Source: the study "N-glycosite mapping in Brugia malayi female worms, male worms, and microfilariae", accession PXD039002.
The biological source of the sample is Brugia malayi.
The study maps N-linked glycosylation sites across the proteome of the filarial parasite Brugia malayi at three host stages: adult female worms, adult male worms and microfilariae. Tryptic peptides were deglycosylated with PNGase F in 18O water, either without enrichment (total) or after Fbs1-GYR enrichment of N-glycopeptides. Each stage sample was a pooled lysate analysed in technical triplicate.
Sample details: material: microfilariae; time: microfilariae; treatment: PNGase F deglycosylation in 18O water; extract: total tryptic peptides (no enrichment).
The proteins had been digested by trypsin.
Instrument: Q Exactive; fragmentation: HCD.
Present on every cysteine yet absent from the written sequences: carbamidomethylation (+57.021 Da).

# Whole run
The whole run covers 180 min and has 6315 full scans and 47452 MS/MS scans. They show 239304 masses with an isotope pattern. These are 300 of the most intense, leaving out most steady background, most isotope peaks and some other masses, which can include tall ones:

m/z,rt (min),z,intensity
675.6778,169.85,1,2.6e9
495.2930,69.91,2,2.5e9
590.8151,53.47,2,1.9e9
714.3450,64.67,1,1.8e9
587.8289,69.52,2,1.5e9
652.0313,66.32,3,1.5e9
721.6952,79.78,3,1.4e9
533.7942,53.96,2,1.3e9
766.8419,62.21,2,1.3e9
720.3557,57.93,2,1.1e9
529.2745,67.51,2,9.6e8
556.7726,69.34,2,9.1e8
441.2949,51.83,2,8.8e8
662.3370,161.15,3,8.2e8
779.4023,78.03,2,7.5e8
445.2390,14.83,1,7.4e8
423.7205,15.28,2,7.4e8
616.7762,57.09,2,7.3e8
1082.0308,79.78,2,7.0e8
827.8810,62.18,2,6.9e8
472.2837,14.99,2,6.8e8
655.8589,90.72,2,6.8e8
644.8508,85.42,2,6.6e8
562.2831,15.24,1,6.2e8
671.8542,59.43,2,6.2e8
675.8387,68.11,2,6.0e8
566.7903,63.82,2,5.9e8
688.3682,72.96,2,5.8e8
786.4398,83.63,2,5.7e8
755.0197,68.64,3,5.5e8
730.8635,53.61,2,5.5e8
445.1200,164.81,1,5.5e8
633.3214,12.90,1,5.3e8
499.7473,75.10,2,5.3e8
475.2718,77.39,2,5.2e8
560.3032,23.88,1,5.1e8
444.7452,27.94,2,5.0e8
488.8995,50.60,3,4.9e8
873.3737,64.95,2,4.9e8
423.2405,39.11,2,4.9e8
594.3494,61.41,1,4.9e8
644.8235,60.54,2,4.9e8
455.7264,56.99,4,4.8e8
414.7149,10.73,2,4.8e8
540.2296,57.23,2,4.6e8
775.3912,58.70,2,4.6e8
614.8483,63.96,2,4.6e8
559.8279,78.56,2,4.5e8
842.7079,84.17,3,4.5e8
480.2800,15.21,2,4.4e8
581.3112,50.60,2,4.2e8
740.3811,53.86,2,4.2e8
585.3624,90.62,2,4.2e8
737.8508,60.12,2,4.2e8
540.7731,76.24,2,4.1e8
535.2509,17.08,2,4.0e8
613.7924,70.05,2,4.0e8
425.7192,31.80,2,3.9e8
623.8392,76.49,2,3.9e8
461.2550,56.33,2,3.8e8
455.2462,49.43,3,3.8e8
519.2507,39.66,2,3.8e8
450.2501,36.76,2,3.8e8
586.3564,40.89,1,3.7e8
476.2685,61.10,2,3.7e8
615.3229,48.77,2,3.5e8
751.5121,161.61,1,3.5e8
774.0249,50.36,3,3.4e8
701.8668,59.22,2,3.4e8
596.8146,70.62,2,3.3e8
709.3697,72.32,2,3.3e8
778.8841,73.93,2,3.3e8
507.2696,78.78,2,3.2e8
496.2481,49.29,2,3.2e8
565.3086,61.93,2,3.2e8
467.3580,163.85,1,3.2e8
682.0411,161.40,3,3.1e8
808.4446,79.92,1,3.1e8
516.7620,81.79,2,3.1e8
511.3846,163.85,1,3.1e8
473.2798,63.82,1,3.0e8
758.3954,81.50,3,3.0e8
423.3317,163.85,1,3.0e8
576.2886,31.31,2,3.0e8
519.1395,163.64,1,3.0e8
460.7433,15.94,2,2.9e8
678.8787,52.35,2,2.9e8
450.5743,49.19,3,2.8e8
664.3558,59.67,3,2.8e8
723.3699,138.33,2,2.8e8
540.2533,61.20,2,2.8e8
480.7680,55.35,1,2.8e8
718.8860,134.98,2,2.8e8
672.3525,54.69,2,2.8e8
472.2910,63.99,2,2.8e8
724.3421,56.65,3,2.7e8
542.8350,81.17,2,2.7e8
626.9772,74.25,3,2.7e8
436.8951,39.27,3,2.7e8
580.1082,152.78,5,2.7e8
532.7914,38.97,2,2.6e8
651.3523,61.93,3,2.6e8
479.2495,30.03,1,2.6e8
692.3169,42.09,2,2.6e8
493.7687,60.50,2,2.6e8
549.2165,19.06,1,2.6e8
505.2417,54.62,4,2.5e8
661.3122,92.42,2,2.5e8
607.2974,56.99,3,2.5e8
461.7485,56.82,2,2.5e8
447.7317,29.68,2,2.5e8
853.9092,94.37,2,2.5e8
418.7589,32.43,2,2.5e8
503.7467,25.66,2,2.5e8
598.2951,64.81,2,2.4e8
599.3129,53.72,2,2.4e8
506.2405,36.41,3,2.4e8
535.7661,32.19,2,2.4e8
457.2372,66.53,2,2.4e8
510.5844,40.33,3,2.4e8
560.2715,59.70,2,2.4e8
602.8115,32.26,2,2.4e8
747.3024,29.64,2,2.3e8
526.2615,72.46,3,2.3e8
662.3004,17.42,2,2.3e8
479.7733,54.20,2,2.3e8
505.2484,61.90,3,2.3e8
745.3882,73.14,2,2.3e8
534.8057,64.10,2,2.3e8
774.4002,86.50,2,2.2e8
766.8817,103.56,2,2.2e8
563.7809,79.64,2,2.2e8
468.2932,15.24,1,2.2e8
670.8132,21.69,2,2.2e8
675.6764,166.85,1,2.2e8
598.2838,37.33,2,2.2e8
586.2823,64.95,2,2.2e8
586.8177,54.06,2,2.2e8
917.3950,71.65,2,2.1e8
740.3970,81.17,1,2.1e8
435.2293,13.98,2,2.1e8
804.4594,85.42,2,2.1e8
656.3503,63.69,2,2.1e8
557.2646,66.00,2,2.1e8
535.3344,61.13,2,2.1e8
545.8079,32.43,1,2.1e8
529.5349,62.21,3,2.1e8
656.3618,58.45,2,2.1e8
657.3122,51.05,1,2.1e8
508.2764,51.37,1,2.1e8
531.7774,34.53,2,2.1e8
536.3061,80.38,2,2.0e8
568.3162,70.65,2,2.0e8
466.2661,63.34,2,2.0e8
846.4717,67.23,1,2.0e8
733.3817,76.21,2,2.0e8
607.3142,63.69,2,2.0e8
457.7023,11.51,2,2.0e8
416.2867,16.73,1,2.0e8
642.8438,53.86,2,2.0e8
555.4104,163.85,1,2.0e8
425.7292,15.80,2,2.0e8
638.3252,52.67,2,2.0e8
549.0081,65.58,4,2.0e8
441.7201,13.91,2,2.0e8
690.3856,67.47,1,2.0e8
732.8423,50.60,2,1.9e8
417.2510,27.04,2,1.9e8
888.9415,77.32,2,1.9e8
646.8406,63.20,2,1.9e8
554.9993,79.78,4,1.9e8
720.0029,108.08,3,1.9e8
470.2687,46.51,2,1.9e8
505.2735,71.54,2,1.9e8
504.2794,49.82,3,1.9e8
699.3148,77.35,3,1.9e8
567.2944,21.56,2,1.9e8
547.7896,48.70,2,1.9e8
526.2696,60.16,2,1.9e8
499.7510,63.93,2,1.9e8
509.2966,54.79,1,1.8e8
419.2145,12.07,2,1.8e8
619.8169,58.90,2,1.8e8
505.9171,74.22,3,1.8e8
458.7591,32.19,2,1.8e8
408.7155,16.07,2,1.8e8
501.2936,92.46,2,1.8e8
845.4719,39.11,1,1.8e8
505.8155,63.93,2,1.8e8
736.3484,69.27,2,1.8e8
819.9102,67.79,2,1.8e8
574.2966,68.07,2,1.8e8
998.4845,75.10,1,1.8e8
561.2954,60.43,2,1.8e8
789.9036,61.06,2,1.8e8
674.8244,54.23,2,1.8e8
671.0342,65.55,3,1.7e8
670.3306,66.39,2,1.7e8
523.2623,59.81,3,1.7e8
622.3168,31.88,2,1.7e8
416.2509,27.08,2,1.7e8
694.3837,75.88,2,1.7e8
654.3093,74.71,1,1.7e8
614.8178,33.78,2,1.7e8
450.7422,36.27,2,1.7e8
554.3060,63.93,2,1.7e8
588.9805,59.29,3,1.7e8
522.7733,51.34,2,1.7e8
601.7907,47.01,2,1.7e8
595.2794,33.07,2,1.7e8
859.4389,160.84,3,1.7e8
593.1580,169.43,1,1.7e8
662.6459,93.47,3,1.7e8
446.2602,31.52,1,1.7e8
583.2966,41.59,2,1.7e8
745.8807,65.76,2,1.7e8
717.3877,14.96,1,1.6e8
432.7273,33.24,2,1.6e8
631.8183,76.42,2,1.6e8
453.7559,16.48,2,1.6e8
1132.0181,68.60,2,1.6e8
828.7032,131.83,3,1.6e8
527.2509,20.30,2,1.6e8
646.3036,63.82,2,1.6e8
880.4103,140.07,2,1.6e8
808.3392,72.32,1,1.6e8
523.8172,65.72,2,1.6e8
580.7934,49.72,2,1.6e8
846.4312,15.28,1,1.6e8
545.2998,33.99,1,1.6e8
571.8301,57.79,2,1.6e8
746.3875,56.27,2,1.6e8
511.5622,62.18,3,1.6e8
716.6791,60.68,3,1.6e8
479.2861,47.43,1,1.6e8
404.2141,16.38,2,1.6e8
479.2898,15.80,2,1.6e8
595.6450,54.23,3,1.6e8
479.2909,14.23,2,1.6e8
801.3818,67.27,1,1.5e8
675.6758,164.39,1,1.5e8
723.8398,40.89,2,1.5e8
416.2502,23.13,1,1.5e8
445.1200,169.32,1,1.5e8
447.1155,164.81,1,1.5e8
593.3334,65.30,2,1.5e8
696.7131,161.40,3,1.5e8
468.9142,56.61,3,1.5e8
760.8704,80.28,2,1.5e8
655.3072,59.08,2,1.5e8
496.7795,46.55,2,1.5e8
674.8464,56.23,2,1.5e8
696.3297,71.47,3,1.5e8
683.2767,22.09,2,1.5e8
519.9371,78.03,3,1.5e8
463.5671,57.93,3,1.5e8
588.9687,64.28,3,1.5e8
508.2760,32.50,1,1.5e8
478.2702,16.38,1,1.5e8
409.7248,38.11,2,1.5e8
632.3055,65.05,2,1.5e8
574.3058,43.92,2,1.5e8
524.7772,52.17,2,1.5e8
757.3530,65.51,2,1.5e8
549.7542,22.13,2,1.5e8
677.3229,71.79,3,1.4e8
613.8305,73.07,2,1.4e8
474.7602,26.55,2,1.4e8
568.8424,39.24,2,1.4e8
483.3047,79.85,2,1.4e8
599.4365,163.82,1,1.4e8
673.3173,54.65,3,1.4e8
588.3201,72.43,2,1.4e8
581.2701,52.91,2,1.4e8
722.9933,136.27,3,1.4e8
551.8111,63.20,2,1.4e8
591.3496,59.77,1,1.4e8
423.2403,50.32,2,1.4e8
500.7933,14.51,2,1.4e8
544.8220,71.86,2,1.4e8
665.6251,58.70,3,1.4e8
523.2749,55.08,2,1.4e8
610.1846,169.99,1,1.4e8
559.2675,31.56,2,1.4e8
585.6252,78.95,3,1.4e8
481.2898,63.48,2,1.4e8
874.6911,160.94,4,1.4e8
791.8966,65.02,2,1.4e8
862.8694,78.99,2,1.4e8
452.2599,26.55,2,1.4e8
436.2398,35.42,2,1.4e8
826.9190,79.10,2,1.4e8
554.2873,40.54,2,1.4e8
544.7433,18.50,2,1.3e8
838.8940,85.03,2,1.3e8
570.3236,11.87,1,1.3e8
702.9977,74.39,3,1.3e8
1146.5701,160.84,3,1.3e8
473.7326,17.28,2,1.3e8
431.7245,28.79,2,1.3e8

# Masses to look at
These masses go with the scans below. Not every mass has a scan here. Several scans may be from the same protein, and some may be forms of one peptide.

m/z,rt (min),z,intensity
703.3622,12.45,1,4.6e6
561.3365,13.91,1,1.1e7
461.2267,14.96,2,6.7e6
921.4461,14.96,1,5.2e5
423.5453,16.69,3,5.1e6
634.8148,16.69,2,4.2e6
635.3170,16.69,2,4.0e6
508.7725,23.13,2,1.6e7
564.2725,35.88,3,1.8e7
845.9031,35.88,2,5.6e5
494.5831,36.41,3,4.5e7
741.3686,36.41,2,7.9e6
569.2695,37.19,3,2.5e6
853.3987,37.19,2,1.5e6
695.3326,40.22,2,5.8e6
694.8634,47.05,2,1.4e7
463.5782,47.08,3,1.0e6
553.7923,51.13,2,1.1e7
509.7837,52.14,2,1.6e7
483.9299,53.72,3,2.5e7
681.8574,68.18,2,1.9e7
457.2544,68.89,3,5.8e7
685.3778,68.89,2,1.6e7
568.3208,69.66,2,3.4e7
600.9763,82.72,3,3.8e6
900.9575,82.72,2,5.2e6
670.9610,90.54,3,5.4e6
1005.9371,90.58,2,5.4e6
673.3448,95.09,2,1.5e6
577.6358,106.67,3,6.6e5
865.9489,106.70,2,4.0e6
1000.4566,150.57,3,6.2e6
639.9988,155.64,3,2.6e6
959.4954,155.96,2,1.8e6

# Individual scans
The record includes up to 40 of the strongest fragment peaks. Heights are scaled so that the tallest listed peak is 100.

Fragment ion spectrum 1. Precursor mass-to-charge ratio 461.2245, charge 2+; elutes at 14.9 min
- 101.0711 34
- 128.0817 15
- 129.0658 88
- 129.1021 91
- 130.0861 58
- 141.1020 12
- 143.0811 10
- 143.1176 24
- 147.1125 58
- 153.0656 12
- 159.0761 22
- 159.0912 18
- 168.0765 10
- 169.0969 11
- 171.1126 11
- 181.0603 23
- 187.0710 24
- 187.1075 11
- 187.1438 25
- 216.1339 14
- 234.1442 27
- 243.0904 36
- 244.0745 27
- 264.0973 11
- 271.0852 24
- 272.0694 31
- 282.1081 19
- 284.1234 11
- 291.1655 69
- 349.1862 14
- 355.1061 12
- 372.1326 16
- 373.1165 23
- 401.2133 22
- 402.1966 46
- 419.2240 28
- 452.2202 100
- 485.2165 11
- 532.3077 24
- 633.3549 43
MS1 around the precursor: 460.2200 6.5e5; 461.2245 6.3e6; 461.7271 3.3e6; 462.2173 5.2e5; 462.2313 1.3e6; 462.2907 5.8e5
Sequence: QCTLQGSK
ID confidence: very strong, 99%
Annotated peaks: 101.0711 a1, 129.1021 y1-H2O, 130.0861 y1-NH3, 147.1125 y1, 216.1339 y2-H2O, 234.1442 y2, 271.0852 b2-H2O, 272.0694 b2-NH3, 291.1655 y3, 372.1326 b3-H2O, 373.1165 b3-NH3, 401.2133 y4-H2O, 402.1966 y4-NH3, 419.2240 y4, 452.2202 parent-H2O++, 485.2165 b4-H2O, 532.3077 y5, 633.3549 y6

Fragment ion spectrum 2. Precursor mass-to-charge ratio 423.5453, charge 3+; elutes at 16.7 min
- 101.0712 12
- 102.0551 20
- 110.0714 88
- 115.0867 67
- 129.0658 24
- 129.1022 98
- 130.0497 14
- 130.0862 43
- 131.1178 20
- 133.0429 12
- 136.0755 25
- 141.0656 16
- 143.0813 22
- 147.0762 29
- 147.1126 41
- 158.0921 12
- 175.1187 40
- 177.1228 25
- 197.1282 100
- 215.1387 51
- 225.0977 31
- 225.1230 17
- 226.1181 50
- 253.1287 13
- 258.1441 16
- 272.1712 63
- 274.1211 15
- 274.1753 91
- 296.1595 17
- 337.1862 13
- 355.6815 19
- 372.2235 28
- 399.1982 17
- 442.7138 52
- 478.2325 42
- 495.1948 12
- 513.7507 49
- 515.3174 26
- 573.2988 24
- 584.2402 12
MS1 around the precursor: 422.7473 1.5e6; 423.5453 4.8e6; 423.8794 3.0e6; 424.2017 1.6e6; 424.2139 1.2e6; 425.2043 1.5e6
Sequence: ELAASSHSNPQK
ID confidence: very strong, 99%
Annotated peaks: 101.0712 imm Q, 102.0551 a1, 110.0714 imm H, 129.1022 y1-H2O, 130.0862 y1-NH3, 147.1126 y1, 215.1387 a2, 225.1230 b2-H2O, 258.1441 y2-NH3, 296.1595 b3-H2O, 355.6815 y6++, 372.2235 y3, 399.1982 y7++, 442.7138 y8++, 478.2325 y9++, 513.7507 y10++, 573.2988 y5

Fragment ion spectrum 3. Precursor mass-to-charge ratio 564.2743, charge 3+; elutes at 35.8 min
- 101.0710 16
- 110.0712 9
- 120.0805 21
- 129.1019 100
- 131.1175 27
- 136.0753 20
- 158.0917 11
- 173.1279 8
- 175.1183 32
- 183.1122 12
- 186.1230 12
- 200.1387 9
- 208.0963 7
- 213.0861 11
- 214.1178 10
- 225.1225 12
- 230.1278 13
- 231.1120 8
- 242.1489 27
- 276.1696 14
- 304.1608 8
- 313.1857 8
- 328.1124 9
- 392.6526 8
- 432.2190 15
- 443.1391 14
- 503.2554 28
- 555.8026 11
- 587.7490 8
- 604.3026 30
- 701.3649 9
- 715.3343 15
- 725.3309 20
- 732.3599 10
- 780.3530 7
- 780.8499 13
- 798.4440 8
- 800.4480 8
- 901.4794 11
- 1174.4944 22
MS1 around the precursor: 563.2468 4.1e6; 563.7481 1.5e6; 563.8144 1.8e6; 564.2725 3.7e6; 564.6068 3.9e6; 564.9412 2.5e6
Sequence: IQFKPDDDQTAQER
ID confidence: very strong, 99%
Annotated peaks: 101.0710 imm Q, 120.0805 imm F, 158.0917 y1-NH3, 175.1183 y1, 213.0861 int PD, 225.1225 b2-NH3, 242.1489 b2, 276.1696 int FK, 304.1608 y2, 328.1124 int PDD, 432.2190 y3, 443.1391 int PDDD, 503.2554 y4, 587.7490 y10++, 604.3026 y5, 715.3343 y6-NH3, 725.3309 y12++, 732.3599 y6, 780.3530 y13-H2O++, 780.8499 y13-NH3++, 1174.4944 y10

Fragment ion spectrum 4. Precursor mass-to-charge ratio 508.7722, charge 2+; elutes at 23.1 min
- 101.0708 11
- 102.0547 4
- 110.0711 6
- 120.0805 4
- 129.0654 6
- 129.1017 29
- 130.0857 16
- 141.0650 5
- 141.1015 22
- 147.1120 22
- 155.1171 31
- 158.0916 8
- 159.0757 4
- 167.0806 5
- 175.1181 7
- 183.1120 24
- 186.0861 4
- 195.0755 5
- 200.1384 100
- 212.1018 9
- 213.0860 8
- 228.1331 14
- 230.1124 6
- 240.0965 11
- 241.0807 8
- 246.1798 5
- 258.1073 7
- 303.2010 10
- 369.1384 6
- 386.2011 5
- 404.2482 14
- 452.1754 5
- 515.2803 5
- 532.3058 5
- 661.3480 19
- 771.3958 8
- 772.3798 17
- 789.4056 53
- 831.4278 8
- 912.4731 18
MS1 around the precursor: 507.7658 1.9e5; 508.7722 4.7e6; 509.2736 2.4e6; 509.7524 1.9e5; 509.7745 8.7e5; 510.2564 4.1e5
Sequence: NIQEQTGVK
ID confidence: very strong, 99%
Annotated peaks: 101.0708 imm Q, 102.0547 imm E, 129.1017 y1-H2O, 130.0857 y1-NH3, 141.0650 int TG-H2O, 147.1120 y1, 159.0757 int TG, 200.1384 a2, 212.1018 int QT-H2O, 228.1331 b2, 230.1124 int QT, 240.0965 int QE-H2O, 246.1798 y2, 258.1073 int QE, 303.2010 y3, 386.2011 y7-H2O++, 404.2482 y4, 515.2803 y5-NH3, 532.3058 y5, 661.3480 y6, 771.3958 y7-H2O, 772.3798 y7-NH3, 789.4056 y7

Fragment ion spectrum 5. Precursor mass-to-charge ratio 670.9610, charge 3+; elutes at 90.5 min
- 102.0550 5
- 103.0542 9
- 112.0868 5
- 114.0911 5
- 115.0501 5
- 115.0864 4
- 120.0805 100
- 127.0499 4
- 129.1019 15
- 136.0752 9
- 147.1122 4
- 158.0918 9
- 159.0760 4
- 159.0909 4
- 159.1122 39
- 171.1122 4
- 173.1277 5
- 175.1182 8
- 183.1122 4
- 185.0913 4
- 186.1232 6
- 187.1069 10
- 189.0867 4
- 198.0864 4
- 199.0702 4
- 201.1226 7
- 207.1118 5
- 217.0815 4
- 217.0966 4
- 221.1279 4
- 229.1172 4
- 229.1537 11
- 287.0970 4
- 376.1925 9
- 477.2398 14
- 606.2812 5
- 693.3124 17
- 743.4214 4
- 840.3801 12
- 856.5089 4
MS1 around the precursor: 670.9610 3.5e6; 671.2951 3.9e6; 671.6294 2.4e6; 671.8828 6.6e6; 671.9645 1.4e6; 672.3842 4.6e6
Sequence: SVGGGDDSFTTFFSETGSGR
ID confidence: strong, 90%
Annotated peaks: 102.0550 imm E, 112.0868 imm R-NH3, 115.0501 int GG, 120.0805 imm F, 158.0918 y1-NH3, 159.0760 int TG, 159.1122 a2, 175.1182 y1, 187.1069 b2, 189.0867 int SE-CO, 199.0702 int SE-H2O, 217.0815 int SE, 287.0970 int GGGD, 376.1925 y4, 477.2398 y5, 606.2812 y6, 693.3124 y7, 840.3801 y8

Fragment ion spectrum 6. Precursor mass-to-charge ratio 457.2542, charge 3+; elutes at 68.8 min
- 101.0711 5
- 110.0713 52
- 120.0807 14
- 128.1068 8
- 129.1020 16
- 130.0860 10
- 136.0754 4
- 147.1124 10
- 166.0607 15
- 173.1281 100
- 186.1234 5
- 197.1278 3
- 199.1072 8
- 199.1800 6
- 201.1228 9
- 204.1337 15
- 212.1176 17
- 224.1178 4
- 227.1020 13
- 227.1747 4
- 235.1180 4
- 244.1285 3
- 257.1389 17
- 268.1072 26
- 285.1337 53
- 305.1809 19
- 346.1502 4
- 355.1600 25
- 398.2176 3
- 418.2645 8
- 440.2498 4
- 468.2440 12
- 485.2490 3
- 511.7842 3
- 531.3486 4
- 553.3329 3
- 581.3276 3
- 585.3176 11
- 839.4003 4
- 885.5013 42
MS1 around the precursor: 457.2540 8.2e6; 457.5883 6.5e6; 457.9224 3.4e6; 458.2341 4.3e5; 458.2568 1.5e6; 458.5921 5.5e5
Sequence: SLFHPEQLITGK
ID confidence: very strong, 99%
Annotated peaks: 101.0711 imm Q, 110.0713 imm H, 120.0807 imm F, 129.1020 y1-H2O, 130.0860 y1-NH3, 147.1124 y1, 173.1281 a2, 186.1234 y2-H2O, 199.1072 int PE-CO, 199.1800 int LI-CO, 201.1228 b2, 204.1337 y2, 227.1020 int PE, 227.1747 int LI, 235.1180 int HP, 257.1389 int FH-CO, 285.1337 int FH, 305.1809 y3, 355.1600 int PEQ, 398.2176 int LFH, 418.2645 y4, 468.2440 int PEQL, 485.2490 b4, 511.7842 y9++, 531.3486 y5, 581.3276 int PEQLI, 585.3176 y10++, 839.4003 b7, 885.5013 y8

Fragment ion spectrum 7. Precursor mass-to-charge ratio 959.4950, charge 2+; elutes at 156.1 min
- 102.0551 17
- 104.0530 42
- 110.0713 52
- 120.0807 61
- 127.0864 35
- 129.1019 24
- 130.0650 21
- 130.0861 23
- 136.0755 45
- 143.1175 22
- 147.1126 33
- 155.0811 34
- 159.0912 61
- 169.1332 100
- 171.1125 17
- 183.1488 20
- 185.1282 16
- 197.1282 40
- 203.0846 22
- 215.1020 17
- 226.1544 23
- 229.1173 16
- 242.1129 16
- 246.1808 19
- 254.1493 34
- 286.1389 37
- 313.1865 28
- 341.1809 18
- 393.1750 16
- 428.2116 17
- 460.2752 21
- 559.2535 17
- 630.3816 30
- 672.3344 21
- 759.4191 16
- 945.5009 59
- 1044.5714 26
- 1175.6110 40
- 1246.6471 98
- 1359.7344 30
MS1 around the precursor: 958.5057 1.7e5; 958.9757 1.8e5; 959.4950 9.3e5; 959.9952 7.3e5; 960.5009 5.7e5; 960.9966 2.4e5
Sequence: MSSGPVIAMVWEGLDVVK
ID confidence: very strong, 99%
Annotated peaks: 102.0551 imm E, 104.0530 imm M, 127.0864 int GP-CO, 129.1019 y1-H2O, 130.0861 y1-NH3, 143.1175 int GL-CO, 147.1126 y1, 155.0811 int GP, 159.0912 imm W, 169.1332 int PV-CO, 171.1125 int GL, 185.1282 int IA, 197.1282 int PV, 203.0846 int AM, 215.1020 int DV, 229.1173 int LD, 242.1129 int SGP, 246.1808 y2, 254.1493 int GPV, 286.1389 int GLD, 341.1809 int SGPV, 460.2752 y4, 559.2535 b6, 630.3816 y6, 672.3344 b7, 759.4191 y7, 945.5009 y8, 1044.5714 y9, 1175.6110 y10, 1246.6471 y11, 1359.7344 y12

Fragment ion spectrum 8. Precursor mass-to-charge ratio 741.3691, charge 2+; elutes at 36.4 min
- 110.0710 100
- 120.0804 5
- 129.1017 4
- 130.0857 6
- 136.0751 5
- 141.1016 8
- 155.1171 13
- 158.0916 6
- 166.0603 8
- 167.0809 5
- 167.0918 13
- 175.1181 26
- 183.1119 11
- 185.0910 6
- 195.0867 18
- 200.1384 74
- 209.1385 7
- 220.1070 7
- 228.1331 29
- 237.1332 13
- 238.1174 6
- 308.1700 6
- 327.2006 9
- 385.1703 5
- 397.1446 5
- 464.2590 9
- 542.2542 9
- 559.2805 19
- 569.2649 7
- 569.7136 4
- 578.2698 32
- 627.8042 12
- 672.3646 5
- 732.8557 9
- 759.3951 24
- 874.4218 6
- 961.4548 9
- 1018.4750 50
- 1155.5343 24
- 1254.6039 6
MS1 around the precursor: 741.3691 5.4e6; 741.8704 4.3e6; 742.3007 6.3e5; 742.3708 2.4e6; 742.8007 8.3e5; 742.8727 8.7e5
Sequence: NIVHGSDSLPSAER
ID confidence: very strong, 99%
Annotated peaks: 110.0710 imm H, 158.0916 y1-NH3, 167.0809 int PS-H2O, 167.0918 int HG-CO, 175.1181 y1, 185.0910 int PS, 195.0867 int HG, 200.1384 a2, 209.1385 int VH-CO, 228.1331 b2, 237.1332 int VH, 327.2006 b3, 385.1703 int PSAE, 397.1446 int HGSD, 464.2590 b4, 542.2542 y5-NH3, 559.2805 y5, 569.2649 y11-H2O++, 578.2698 y11++, 627.8042 y12++, 672.3646 y6, 732.8557 parent-NH3++, 759.3951 y7, 874.4218 y8, 961.4548 y9, 1018.4750 y10, 1155.5343 y11, 1254.6039 y12

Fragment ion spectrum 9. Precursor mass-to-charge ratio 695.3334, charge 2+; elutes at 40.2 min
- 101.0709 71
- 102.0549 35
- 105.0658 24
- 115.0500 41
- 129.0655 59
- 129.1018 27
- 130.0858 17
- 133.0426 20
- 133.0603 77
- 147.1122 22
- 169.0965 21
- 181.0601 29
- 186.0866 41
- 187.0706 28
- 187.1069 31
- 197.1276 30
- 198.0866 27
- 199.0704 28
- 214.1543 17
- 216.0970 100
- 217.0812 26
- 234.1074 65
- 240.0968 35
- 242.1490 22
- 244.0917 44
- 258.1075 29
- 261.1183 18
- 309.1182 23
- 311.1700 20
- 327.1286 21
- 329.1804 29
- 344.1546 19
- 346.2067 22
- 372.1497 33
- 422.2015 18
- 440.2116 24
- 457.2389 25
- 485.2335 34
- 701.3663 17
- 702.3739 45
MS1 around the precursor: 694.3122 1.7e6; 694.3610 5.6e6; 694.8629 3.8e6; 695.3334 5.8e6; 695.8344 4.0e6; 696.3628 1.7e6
Sequence: GGEQISQIQSQTN
ID confidence: very strong, 99%
Annotated peaks: 101.0709 imm Q, 102.0549 imm E, 115.0500 b2, 133.0603 y1, 216.0970 a3, 217.0812 y2-NH3, 234.1074 y2, 244.0917 b3, 311.1700 int QIS-H2O, 329.1804 int QIS, 344.1546 y3-H2O, 372.1497 b4, 457.2389 a5, 485.2335 b5

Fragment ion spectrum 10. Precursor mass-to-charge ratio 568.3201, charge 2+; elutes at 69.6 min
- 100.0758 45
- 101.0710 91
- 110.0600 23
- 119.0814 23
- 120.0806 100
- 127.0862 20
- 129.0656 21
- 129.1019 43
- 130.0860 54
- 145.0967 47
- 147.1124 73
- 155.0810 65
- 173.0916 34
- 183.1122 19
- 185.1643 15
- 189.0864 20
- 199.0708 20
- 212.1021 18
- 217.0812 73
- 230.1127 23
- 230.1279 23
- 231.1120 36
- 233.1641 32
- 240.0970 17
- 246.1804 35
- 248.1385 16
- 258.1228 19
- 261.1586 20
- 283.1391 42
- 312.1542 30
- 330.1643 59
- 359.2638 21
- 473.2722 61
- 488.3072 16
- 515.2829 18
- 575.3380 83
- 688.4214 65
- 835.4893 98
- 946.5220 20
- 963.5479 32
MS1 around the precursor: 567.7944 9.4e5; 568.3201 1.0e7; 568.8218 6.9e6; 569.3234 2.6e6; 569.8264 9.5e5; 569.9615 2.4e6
Sequence: ATQFISELVK
ID confidence: very strong, 99%
Annotated peaks: 101.0710 imm Q, 120.0806 imm F, 129.1019 y1-H2O, 130.0860 y1-NH3, 145.0967 a2, 147.1124 y1, 155.0810 b2-H2O, 173.0916 b2, 189.0864 int SE-CO, 199.0708 int SE-H2O, 212.1021 int TQ-H2O, 217.0812 int SE, 230.1127 int TQ, 233.1641 int FI-CO, 246.1804 y2, 261.1586 int FI, 283.1391 b3-H2O, 312.1542 int ISE-H2O, 330.1643 int ISE, 359.2638 y3, 473.2722 y8-H2O++, 488.3072 y4, 575.3380 y5, 688.4214 y6, 835.4893 y7, 946.5220 y8-NH3, 963.5479 y8

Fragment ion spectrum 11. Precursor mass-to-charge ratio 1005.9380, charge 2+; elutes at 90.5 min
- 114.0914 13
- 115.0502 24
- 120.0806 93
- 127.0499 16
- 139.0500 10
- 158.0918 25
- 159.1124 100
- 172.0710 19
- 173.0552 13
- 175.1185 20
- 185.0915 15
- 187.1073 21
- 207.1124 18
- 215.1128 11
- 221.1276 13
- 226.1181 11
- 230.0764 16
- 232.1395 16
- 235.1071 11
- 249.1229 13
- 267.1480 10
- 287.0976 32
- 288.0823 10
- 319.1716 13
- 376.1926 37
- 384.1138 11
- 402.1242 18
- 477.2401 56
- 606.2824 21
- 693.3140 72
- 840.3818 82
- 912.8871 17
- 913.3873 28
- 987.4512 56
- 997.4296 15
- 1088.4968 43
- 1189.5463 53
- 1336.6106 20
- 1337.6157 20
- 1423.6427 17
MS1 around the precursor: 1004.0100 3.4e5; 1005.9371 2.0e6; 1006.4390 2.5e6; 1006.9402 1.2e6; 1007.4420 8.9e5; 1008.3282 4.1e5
The same neutral mass as scan 5, in a different charge state and at about the same time. Shared peaks include that scan's b2, y1, y4, y5, y6, y7 and y8.
Sequence: SVGGGDDSFTTFFSETGSGR
ID confidence: very strong, 99%
Annotated peaks: 115.0502 int GG, 120.0806 imm F, 158.0918 y1-NH3, 159.1124 a2, 172.0710 int GGG, 173.0552 int GD, 175.1185 y1, 187.1073 b2, 207.1124 int SF-CO, 215.1128 y2-NH3, 221.1276 int FT-CO, 226.1181 b3-H2O, 230.0764 int GGD, 232.1395 y2, 235.1071 int SF, 249.1229 int FT, 287.0976 int GGGD, 288.0823 int GDD, 319.1716 y3, 376.1926 y4, 477.2401 y5, 606.2824 y6, 693.3140 y7, 840.3818 y8, 912.8871 y18++, 913.3873 y18++ iso1, 987.4512 y9, 997.4296 parent-NH3++, 1088.4968 y10, 1189.5463 y11, 1336.6106 y12, 1337.6157 y12 iso1, 1423.6427 y13

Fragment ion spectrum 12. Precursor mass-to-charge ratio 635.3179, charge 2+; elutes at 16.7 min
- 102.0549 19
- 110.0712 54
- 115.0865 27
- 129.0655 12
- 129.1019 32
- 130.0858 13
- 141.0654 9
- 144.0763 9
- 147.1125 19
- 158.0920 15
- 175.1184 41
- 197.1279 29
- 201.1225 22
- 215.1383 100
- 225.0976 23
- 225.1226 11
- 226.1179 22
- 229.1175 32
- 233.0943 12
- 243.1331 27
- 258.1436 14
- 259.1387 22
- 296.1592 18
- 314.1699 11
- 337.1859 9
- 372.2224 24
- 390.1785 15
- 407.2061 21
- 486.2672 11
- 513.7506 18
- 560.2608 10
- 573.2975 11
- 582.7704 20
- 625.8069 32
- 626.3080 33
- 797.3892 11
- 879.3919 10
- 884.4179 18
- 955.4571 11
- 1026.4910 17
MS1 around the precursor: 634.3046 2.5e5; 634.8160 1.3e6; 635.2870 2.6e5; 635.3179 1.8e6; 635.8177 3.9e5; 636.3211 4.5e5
Sequence: ELAASSHSNPQK as its M+1 isotope
ID confidence: very strong, 99%
Annotated peaks: 102.0549 a1, 110.0712 imm H, 129.1019 y1-H2O, 130.0858 y1-NH3, 147.1125 y1, 215.1383 a2, 225.0976 int SH, 225.1226 b2-H2O, 226.1179 int PQ, 243.1331 b2, 258.1436 y2-NH3, 296.1592 b3-H2O, 314.1699 b3, 372.2224 y3, 486.2672 y4, 513.7506 y10++, 573.2975 y5, 625.8069 parent-H2O++, 626.3080 parent-H2O++ iso1, 797.3892 y7, 879.3919 b9-H2O, 884.4179 y8, 955.4571 y9, 1026.4910 y10

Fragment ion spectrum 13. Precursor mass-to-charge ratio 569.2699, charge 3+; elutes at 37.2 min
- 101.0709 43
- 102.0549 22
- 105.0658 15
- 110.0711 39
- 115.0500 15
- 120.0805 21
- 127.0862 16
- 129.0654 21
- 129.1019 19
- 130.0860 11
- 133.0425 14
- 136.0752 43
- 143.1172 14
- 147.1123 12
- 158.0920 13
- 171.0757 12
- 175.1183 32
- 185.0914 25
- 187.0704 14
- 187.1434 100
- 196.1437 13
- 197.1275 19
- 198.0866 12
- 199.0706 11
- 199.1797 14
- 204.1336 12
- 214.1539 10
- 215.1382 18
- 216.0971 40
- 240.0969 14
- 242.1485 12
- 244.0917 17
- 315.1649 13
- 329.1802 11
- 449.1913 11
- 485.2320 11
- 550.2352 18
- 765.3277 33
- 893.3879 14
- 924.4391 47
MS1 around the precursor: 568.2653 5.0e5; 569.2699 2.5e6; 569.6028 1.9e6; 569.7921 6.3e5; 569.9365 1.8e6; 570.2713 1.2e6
Compared with scan 9, the neutral mass is about 316.14 Da heavier. Recurring here: scan 9's b2, b3 and b5. Moved by the same mass: that scan's y1 to 449.1913 (y3 here), y2 to 550.2352 (y4 here).
Sequence: GGEQISQIQSQTNCR
ID confidence: very strong, 99%
Annotated peaks: 101.0709 imm Q, 102.0549 imm E, 115.0500 b2, 133.0425 imm C(cam), 158.0920 y1-NH3, 175.1183 y1, 216.0971 a3, 244.0917 b3, 329.1802 int QIS, 449.1913 y3, 485.2320 b5, 550.2352 y4, 765.3277 y6, 893.3879 y7, 924.4391 b9-NH3

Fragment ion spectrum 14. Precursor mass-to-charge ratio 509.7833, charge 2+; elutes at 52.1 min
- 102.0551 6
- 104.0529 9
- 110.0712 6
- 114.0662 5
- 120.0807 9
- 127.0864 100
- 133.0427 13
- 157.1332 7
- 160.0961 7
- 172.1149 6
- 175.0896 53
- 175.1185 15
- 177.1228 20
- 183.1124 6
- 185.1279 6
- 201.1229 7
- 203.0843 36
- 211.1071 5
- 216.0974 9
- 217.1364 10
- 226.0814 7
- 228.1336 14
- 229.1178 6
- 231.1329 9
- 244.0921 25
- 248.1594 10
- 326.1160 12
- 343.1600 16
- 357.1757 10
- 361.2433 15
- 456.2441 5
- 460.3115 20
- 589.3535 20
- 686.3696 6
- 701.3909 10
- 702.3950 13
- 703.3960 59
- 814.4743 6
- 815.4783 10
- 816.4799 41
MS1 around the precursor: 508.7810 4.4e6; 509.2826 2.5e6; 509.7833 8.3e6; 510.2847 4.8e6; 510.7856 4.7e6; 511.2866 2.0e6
Sequence: AMINEVIAR as its M+2 isotope
ID confidence: weak, 45%
Other possibilities: other (weak, 55%)
Annotated peaks: 102.0551 imm E, 104.0529 imm M, 175.0896 a2, 175.1185 y1, 203.0843 b2, 701.3909 y6, 702.3950 y6 iso1, 703.3960 y6 iso2, 814.4743 y7, 815.4783 y7 iso1, 816.4799 y7 iso2

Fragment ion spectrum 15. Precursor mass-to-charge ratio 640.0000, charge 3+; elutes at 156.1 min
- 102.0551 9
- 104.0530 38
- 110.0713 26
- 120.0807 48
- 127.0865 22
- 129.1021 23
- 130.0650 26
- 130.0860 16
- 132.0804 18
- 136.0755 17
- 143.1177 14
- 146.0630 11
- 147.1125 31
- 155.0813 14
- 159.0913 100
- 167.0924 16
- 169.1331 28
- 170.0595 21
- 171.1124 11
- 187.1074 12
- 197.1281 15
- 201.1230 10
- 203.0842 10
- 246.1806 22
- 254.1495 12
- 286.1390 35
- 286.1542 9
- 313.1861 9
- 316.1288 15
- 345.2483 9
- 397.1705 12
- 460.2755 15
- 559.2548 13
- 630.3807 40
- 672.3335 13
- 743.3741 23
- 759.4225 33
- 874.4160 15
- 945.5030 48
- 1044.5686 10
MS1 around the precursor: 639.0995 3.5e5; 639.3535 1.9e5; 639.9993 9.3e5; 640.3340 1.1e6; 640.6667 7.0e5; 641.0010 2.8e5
Same neutral mass as scan 7, at another charge and at about the same time. The peaks in common include that scan's b7, y1, y2, y4, y6, y7, y8 and y9.
Sequence: MSSGPVIAMVWEGLDVVK
ID confidence: very strong, 99%
Annotated peaks: 102.0551 imm E, 104.0530 imm M, 127.0865 int GP-CO, 129.1021 y1-H2O, 130.0860 y1-NH3, 143.1177 int GL-CO, 147.1125 y1, 155.0813 int GP, 159.0913 imm W, 169.1331 int PV-CO, 171.1124 int GL, 197.1281 int PV, 203.0842 int AM, 246.1806 y2, 254.1495 int GPV, 286.1390 int GLD, 286.1542 int VW, 316.1288 int WE, 345.2483 y3, 460.2755 y4, 559.2548 b6, 630.3807 y6, 672.3335 b7, 743.3741 b8, 759.4225 y7, 874.4160 b9, 945.5030 y8, 1044.5686 y9

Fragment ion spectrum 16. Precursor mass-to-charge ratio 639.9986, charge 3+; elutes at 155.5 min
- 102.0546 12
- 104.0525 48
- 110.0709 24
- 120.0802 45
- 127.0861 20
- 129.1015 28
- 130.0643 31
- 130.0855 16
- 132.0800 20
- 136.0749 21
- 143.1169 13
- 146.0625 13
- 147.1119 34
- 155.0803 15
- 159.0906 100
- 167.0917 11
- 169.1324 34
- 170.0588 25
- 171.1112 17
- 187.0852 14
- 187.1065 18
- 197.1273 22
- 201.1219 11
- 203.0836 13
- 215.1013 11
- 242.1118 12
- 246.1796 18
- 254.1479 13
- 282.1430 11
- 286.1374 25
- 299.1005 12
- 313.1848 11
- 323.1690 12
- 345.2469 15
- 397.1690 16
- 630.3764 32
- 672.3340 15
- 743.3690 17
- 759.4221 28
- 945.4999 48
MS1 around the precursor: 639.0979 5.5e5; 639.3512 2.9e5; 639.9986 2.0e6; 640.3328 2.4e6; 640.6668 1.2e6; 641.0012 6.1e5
The same neutral mass as scan 7, in a different charge state. Recurring here: that scan's b7, y1, y2, y6, y7 and y8.
Sequence: MSSGPVIAMVWEGLDVVK
ID confidence: strong, 90%
Annotated peaks: 102.0546 imm E, 104.0525 imm M, 127.0861 int GP-CO, 129.1015 y1-H2O, 130.0855 y1-NH3, 143.1169 int GL-CO, 147.1119 y1, 155.0803 int GP, 159.0906 imm W, 169.1324 int PV-CO, 171.1112 int GL, 187.1065 int DV-CO, 197.1273 int PV, 203.0836 int AM, 215.1013 int DV, 242.1118 int SGP, 246.1796 y2, 254.1479 int GPV, 286.1374 int GLD, 345.2469 y3, 630.3764 y6, 672.3340 b7, 743.3690 b8, 759.4221 y7, 945.4999 y8

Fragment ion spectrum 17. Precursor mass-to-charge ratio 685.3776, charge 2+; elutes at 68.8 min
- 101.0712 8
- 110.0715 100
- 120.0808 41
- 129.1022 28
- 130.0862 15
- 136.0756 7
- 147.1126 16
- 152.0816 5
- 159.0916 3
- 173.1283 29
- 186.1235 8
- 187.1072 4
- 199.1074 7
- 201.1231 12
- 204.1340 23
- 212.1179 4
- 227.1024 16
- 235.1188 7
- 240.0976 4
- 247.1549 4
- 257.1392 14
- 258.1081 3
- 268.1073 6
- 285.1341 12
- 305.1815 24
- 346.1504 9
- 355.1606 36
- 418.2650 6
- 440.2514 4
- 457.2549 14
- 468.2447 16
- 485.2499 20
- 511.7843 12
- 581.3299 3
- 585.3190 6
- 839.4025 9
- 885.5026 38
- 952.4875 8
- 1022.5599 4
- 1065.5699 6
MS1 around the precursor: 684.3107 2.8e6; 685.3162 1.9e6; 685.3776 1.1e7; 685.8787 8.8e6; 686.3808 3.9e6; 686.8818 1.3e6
The same neutral mass as scan 6, at another charge and at about the same time. Shared peaks include scan 6's b7, y1, y2, y3, y4, y8, y9++ and y10++.
Sequence: SLFHPEQLITGK
ID confidence: very strong, 99%
Annotated peaks: 101.0712 imm Q, 110.0715 imm H, 120.0808 imm F, 129.1022 y1-H2O, 130.0862 y1-NH3, 147.1126 y1, 173.1283 a2, 186.1235 y2-H2O, 187.1072 y2-NH3, 199.1074 int PE-CO, 201.1231 b2, 204.1340 y2, 227.1024 int PE, 235.1188 int HP, 240.0976 int EQ-H2O, 257.1392 int FH-CO, 258.1081 int EQ, 285.1341 int FH, 305.1815 y3, 355.1606 int PEQ, 418.2650 y4, 457.2549 a4, 468.2447 int PEQL, 485.2499 b4, 511.7843 y9++, 581.3299 int PEQLI, 585.3190 y10++, 839.4025 b7, 885.5026 y8, 952.4875 b8, 1022.5599 y9, 1065.5699 b9

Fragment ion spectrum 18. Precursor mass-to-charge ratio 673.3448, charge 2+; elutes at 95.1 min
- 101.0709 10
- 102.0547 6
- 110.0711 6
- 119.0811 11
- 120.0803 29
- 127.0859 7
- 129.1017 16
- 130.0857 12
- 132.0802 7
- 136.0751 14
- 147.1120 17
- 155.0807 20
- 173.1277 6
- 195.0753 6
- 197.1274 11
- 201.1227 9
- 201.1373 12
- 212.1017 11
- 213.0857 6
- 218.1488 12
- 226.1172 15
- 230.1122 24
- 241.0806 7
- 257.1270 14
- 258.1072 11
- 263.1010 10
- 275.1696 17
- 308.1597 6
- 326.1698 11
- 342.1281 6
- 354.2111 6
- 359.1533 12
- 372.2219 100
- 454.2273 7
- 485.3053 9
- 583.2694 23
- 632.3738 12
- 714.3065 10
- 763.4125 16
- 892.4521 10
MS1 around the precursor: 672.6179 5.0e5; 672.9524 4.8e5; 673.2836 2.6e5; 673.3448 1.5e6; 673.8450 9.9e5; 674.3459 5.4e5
Sequence: [Gln->pyro-Glu]-QITQEMFIPGAK
ID confidence: strong, 95%
Annotated peaks: 101.0709 imm Q, 102.0547 imm E, 120.0803 imm F, 127.0859 int PG-CO, 129.1017 y1-H2O, 130.0857 y1-NH3, 147.1120 y1, 155.0807 int PG, 197.1274 a2, 201.1227 y2-NH3, 212.1017 int TQ-H2O, 218.1488 y2, 226.1172 int PGA, 230.1122 int TQ, 258.1072 int QE, 275.1696 y3, 308.1597 b3-H2O, 326.1698 b3, 354.2111 y4-H2O, 359.1533 int TQE, 372.2219 y4, 454.2273 b4, 485.3053 y5, 583.2694 b5, 632.3738 y6, 714.3065 b6, 763.4125 y7, 892.4521 y8

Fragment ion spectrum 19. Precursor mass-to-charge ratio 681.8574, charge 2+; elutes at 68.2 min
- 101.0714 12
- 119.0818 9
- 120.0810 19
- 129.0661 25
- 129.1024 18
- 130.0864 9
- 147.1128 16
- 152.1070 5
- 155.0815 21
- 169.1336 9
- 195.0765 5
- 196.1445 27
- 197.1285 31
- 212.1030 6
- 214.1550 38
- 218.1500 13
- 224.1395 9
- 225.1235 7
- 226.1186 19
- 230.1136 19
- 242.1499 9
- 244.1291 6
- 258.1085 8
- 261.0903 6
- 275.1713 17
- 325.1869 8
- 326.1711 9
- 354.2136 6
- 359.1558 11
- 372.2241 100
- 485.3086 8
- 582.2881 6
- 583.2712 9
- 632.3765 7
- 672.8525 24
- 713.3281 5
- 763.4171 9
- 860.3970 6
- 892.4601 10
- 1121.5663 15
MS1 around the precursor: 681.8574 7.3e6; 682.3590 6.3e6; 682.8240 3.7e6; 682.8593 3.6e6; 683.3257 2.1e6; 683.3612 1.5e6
Against scan 18, the neutral mass is about 17.03 Da heavier. Recurring here: scan 18's y1, y2, y3, y4, y5, y6, y7 and y8.
Sequence: QITQEMFIPGAK
ID confidence: very strong, 99%
Annotated peaks: 101.0714 a1, 120.0810 imm F, 129.0661 int GA, 129.1024 y1-H2O, 130.0864 y1-NH3, 147.1128 y1, 155.0815 int PG, 212.1030 int TQ-H2O, 214.1550 a2, 218.1500 y2, 224.1395 b2-H2O, 225.1235 b2-NH3, 226.1186 int PGA, 230.1136 int TQ, 242.1499 b2, 258.1085 int QE, 261.0903 int EM, 275.1713 y3, 325.1869 b3-H2O, 326.1711 b3-NH3, 354.2136 y4-H2O, 359.1558 int TQE, 372.2241 y4, 485.3086 y5, 582.2881 b5-H2O, 583.2712 b5-NH3, 632.3765 y6, 672.8525 parent-H2O++, 713.3281 b6-H2O, 763.4171 y7, 860.3970 b7-H2O, 892.4601 y8, 1121.5663 y10

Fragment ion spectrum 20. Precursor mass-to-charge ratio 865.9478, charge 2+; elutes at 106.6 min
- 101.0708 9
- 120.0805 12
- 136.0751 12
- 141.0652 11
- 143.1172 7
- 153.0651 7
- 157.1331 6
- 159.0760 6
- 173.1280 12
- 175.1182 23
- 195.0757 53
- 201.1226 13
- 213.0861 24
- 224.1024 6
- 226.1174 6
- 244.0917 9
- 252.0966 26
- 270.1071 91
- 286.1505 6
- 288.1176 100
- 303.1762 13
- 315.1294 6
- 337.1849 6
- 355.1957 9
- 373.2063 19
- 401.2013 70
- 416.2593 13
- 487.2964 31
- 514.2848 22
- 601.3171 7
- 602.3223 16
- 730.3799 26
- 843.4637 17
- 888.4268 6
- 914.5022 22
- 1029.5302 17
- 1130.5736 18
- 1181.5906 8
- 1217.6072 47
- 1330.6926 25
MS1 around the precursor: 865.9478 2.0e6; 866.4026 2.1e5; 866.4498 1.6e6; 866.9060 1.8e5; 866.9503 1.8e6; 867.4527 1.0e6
Sequence: [Acetyl]-STGIISTDAIQDALQR
ID confidence: very strong, 99%
Annotated peaks: 101.0708 imm Q, 141.0652 int TG-H2O, 159.0760 int TG, 173.1280 int IS-CO, 175.1182 y1, 201.1226 int IS, 213.0861 b2-H2O, 244.0917 int QD, 270.1071 b3-H2O, 286.1505 y2-NH3, 288.1176 b3, 303.1762 y2, 315.1294 int QDA, 373.2063 a4, 401.2013 b4, 416.2593 y3, 487.2964 y4, 514.2848 b5, 601.3171 b6, 602.3223 y5, 730.3799 y6, 843.4637 y7, 888.4268 b9, 914.5022 y8, 1029.5302 y9, 1130.5736 y10, 1217.6072 y11, 1330.6926 y12

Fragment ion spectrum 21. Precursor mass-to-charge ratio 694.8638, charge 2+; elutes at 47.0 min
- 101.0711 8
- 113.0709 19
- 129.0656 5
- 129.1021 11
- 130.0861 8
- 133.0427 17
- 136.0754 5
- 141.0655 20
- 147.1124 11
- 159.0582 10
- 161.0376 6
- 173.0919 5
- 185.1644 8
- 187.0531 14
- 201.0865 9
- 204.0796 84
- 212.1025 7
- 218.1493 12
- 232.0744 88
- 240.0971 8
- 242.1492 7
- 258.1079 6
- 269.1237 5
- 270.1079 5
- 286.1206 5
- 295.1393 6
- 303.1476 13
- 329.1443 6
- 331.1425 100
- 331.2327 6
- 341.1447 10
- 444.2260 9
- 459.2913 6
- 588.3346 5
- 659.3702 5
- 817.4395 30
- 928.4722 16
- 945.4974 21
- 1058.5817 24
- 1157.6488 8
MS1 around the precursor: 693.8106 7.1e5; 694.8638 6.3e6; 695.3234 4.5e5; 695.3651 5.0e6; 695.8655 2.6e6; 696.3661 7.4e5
Sequence: CAVIQGTAEQIAK
ID confidence: very strong, 99%
Annotated peaks: 101.0711 imm Q, 129.1021 y1-H2O, 130.0861 y1-NH3, 133.0427 a1, 147.1124 y1, 173.0919 int TA, 201.0865 int AE, 204.0796 a2, 218.1493 y2, 232.0744 b2, 240.0971 int EQ-H2O, 242.1492 int IQ, 258.1079 int EQ, 303.1476 a3, 329.1443 int AEQ, 331.1425 b3, 331.2327 y3, 444.2260 b4, 459.2913 y4, 588.3346 y5, 659.3702 y6, 817.4395 y8, 928.4722 y9-NH3, 945.4974 y9, 1058.5817 y10, 1157.6488 y11

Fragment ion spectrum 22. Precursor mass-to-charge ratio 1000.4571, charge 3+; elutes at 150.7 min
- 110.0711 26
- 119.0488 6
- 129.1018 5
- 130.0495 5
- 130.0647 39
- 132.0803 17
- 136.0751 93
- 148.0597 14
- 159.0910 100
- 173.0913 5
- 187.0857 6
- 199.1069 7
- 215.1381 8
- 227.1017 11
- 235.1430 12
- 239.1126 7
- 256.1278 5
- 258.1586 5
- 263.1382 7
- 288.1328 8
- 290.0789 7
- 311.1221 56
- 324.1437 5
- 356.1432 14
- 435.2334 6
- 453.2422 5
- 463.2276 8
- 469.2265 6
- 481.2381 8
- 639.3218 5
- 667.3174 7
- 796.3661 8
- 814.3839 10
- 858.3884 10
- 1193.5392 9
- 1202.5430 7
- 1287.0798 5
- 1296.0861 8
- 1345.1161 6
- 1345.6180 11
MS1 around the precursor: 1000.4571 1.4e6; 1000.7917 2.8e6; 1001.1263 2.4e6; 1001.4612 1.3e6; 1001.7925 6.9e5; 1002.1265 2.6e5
Sequence: EITHWFKPEELCEWSSATATWVYE
ID confidence: strong, 90%
Annotated peaks: 110.0711 imm H, 130.0495 y1-H2O, 136.0751 imm Y, 148.0597 y1, 159.0910 imm W, 173.0913 int AT, 199.1069 int PE-CO, 215.1381 a2, 227.1017 int PE, 235.1430 int VY-CO, 239.1126 int TH, 263.1382 int VY, 288.1328 int TW, 290.0789 int CE, 311.1221 y2, 324.1437 int HW, 356.1432 int PEE, 453.2422 a4, 463.2276 b4-H2O, 469.2265 int PEEL, 481.2381 b4, 639.3218 a5, 667.3174 b5, 796.3661 b6-H2O, 814.3839 b6, 1193.5392 b20-H2O++, 1202.5430 b20++, 1287.0798 b21-NH3++, 1345.1161 b22++, 1345.6180 b22++ iso1

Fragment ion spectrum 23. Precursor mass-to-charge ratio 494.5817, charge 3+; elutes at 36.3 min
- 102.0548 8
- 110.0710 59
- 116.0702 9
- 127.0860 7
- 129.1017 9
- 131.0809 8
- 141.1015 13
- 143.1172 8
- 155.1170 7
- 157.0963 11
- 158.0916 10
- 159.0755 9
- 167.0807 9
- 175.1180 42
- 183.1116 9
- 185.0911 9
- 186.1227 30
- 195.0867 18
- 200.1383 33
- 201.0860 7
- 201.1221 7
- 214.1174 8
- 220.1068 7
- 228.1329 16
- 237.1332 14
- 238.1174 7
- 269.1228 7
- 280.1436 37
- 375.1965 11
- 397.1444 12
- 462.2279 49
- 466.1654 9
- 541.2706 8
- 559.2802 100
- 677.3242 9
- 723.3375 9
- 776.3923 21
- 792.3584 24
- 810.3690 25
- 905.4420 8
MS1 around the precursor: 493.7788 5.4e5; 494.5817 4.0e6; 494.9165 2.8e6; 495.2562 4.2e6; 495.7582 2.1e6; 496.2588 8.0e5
Same neutral mass as scan 8, at another charge and at about the same time. Shared peaks include that scan's b2, y1 and y5.
Sequence: NIVHGSDSLPSAER
ID confidence: very strong, 99%
Annotated peaks: 102.0548 imm E, 110.0710 imm H, 131.0809 int SA-CO, 157.0963 int PS-CO, 158.0916 y1-NH3, 159.0755 int SA, 167.0807 int PS-H2O, 175.1180 y1, 183.1116 int SL-H2O, 185.0911 int PS, 195.0867 int HG, 200.1383 a2, 201.0860 int AE, 201.1221 int SL, 228.1329 b2, 237.1332 int VH, 280.1436 y5++, 375.1965 y3, 397.1444 int HGSD, 462.2279 y4, 541.2706 y5-H2O, 559.2802 y5, 723.3375 b7, 792.3584 b8-H2O, 810.3690 b8, 905.4420 b9-H2O

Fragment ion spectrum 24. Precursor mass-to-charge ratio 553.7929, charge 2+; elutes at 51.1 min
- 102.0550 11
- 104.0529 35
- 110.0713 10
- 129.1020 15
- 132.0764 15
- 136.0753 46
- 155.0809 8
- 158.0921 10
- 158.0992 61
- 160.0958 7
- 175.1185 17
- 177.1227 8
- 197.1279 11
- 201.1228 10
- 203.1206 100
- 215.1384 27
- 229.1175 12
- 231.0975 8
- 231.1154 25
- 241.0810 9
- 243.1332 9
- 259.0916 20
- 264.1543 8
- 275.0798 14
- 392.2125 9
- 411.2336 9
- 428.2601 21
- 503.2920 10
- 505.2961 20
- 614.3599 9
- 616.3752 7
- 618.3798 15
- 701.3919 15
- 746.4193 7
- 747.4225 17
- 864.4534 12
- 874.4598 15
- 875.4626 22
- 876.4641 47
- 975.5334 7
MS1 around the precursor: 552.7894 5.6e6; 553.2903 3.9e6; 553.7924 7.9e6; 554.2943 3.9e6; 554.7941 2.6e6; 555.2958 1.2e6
Sequence: MVEEILQSR as its M+2 isotope
ID confidence: moderate, 75%
Other possibilities: other (very weak, 25%)
Annotated peaks: 102.0550 imm E, 104.0529 imm M, 158.0921 y1-NH3, 175.1185 y1, 203.1206 a2, 231.1154 b2, 503.2920 y4, 616.3752 y5, 874.4598 y7, 875.4626 y7 iso1, 876.4641 y7 iso2

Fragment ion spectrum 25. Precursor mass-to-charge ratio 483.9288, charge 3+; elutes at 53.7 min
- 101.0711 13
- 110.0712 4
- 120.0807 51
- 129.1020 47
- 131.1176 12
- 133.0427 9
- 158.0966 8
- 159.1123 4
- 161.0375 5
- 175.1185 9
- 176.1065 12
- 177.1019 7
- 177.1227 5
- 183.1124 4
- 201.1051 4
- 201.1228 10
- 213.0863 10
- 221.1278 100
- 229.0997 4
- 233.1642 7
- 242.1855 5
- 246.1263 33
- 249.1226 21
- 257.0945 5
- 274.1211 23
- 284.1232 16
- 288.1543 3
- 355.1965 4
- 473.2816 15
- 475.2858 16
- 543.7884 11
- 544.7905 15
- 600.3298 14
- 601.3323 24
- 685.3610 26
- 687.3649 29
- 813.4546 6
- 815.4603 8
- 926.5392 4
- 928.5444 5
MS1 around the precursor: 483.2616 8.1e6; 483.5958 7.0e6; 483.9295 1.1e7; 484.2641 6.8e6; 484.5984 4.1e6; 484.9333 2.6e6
Sequence: TFICIKPDAVQR as its M+2 isotope
ID confidence: strong, 90%
Annotated peaks: 101.0711 imm Q, 120.0807 imm F, 133.0427 imm C(cam), 175.1185 y1, 213.0863 int PD, 221.1278 a2, 242.1855 int IK, 246.1263 int IC-CO, 249.1226 b2, 274.1211 int IC, 284.1232 int PDA, 473.2816 y4, 543.7884 y9++, 600.3298 y10++, 685.3610 y6, 813.4546 y7, 926.5392 y8

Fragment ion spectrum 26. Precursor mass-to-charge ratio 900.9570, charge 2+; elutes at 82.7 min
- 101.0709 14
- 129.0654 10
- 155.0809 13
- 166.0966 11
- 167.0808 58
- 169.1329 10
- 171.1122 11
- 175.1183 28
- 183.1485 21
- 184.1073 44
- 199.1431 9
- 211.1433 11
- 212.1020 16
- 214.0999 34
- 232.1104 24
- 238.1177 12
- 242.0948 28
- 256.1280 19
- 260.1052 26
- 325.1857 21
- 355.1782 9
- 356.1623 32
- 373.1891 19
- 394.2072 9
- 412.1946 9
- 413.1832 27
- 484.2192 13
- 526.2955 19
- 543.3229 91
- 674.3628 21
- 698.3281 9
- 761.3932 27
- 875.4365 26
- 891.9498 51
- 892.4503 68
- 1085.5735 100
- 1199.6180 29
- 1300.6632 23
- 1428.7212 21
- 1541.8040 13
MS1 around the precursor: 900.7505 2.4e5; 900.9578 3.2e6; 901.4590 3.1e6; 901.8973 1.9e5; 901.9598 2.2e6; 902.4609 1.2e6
Sequence: QMLGATNPLNSMPGTIR
ID confidence: very strong, 99%
Annotated peaks: 101.0709 a1, 129.0654 int GA, 155.0809 int PG, 171.1122 int LG, 175.1183 y1, 183.1485 int PL-CO, 184.1073 int NP-CO, 211.1433 int PL, 212.1020 int NP, 232.1104 a2, 238.1177 int PGT-H2O, 242.0948 b2-H2O, 256.1280 int PGT, 260.1052 b2, 325.1857 int NPL, 355.1782 b3-H2O, 356.1623 b3-NH3, 373.1891 b3, 413.1832 b4-NH3, 484.2192 b5-NH3, 526.2955 y5-NH3, 543.3229 y5, 674.3628 y6, 698.3281 b7-H2O, 761.3932 y7, 875.4365 y8, 891.9498 parent-H2O++, 892.4503 parent-NH3++, 1085.5735 y10, 1199.6180 y11, 1300.6632 y12, 1428.7212 y14, 1541.8040 y15

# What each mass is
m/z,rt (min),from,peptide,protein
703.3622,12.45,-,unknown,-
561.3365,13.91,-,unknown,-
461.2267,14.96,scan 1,QCTLQGSK,K Homology domain-containing protein (A0A4E9F0T3)
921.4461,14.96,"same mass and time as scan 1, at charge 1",QCTLQGSK,K Homology domain-containing protein (A0A4E9F0T3)
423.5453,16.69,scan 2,ELAASSHSNPQK,K Homology domain-containing protein (A0A4E9F0T3)
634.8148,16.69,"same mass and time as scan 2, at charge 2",ELAASSHSNPQK,K Homology domain-containing protein (A0A4E9F0T3)
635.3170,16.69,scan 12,ELAASSHSNPQK as its M+1 isotope,K Homology domain-containing protein (A0A4E9F0T3)
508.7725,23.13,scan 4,NIQEQTGVK,K Homology domain-containing protein (A0A4E9F0T3)
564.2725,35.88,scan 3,IQFKPDDDQTAQER,K Homology domain-containing protein (A0A4E9F0T3)
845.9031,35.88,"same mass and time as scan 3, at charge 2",IQFKPDDDQTAQER,K Homology domain-containing protein (A0A4E9F0T3)
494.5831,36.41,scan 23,NIVHGSDSLPSAER,NDK
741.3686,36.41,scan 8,NIVHGSDSLPSAER,NDK
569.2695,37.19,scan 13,GGEQISQIQSQTNCR,K Homology domain-containing protein (A0A4E9F0T3)
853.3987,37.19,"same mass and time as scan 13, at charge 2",GGEQISQIQSQTNCR,K Homology domain-containing protein (A0A4E9F0T3)
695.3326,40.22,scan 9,GGEQISQIQSQTN,K Homology domain-containing protein (A0A4E9F0T3)
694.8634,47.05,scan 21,CAVIQGTAEQIAK,K Homology domain-containing protein (A0A4E9F0T3)
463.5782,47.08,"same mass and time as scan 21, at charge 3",CAVIQGTAEQIAK,K Homology domain-containing protein (A0A4E9F0T3)
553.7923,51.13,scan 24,MVEEILQSR as its M+2 isotope (uncertain),"K Homology domain-containing protein (A0A4E9F0T3), if the peptide is right"
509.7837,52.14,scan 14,AMINEVIAR as its M+2 isotope (only a guess),"K Homology domain-containing protein (A0A4E9F0T3), if the peptide is right"
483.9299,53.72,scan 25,TFICIKPDAVQR as its M+2 isotope,NDK
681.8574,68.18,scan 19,QITQEMFIPGAK,K Homology domain-containing protein (A0A4E9F0T3)
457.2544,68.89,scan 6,SLFHPEQLITGK,bma-mec-12
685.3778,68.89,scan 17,SLFHPEQLITGK,bma-mec-12
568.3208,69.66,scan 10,ATQFISELVK,K Homology domain-containing protein (A0A4E9F0T3)
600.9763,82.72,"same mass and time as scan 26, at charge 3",QMLGATNPLNSMPGTIR,NDK
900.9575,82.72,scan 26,QMLGATNPLNSMPGTIR,NDK
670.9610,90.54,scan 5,SVGGGDDSFTTFFSETGSGR,bma-mec-12
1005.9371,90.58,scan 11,SVGGGDDSFTTFFSETGSGR,bma-mec-12
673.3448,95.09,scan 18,[Gln->pyro-Glu]-QITQEMFIPGAK,K Homology domain-containing protein (A0A4E9F0T3)
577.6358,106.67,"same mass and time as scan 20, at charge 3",[Acetyl]-STGIISTDAIQDALQR,K Homology domain-containing protein (A0A4E9F0T3)
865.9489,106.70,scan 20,[Acetyl]-STGIISTDAIQDALQR,K Homology domain-containing protein (A0A4E9F0T3)
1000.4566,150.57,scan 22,EITHWFKPEELCEWSSATATWVYE,NDK
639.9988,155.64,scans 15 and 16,MSSGPVIAMVWEGLDVVK,NDK
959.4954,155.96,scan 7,MSSGPVIAMVWEGLDVVK,NDK

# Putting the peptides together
- Scans 1, 2, 3, 4, 9, 10, 12, 13, 18, 19, 20 and 21: 10 peptides of K Homology domain-containing protein (Bm11304, A0A4E9F0T3). These scans cover residues 62-77, 80-91, 166-180, 194-201, 241-252, 266-274 and 369-405 of its 694 residues. Scans 14 and 24 may belong here too.
- Scans 5, 6, 11 and 17: 2 peptides of Tubulin alpha chain (bma-mec-12, A0A0I9N4L1). These scans cover residues 64-83 and 108-119 of its 480 residues.
- Scans 7, 8, 15, 16, 22, 23, 25 and 26: 5 peptides of Nucleoside diphosphate kinase (NDK, P48817). These scans cover residues 8-19, 69-86, 90-106 and 116-153 of its 153 residues.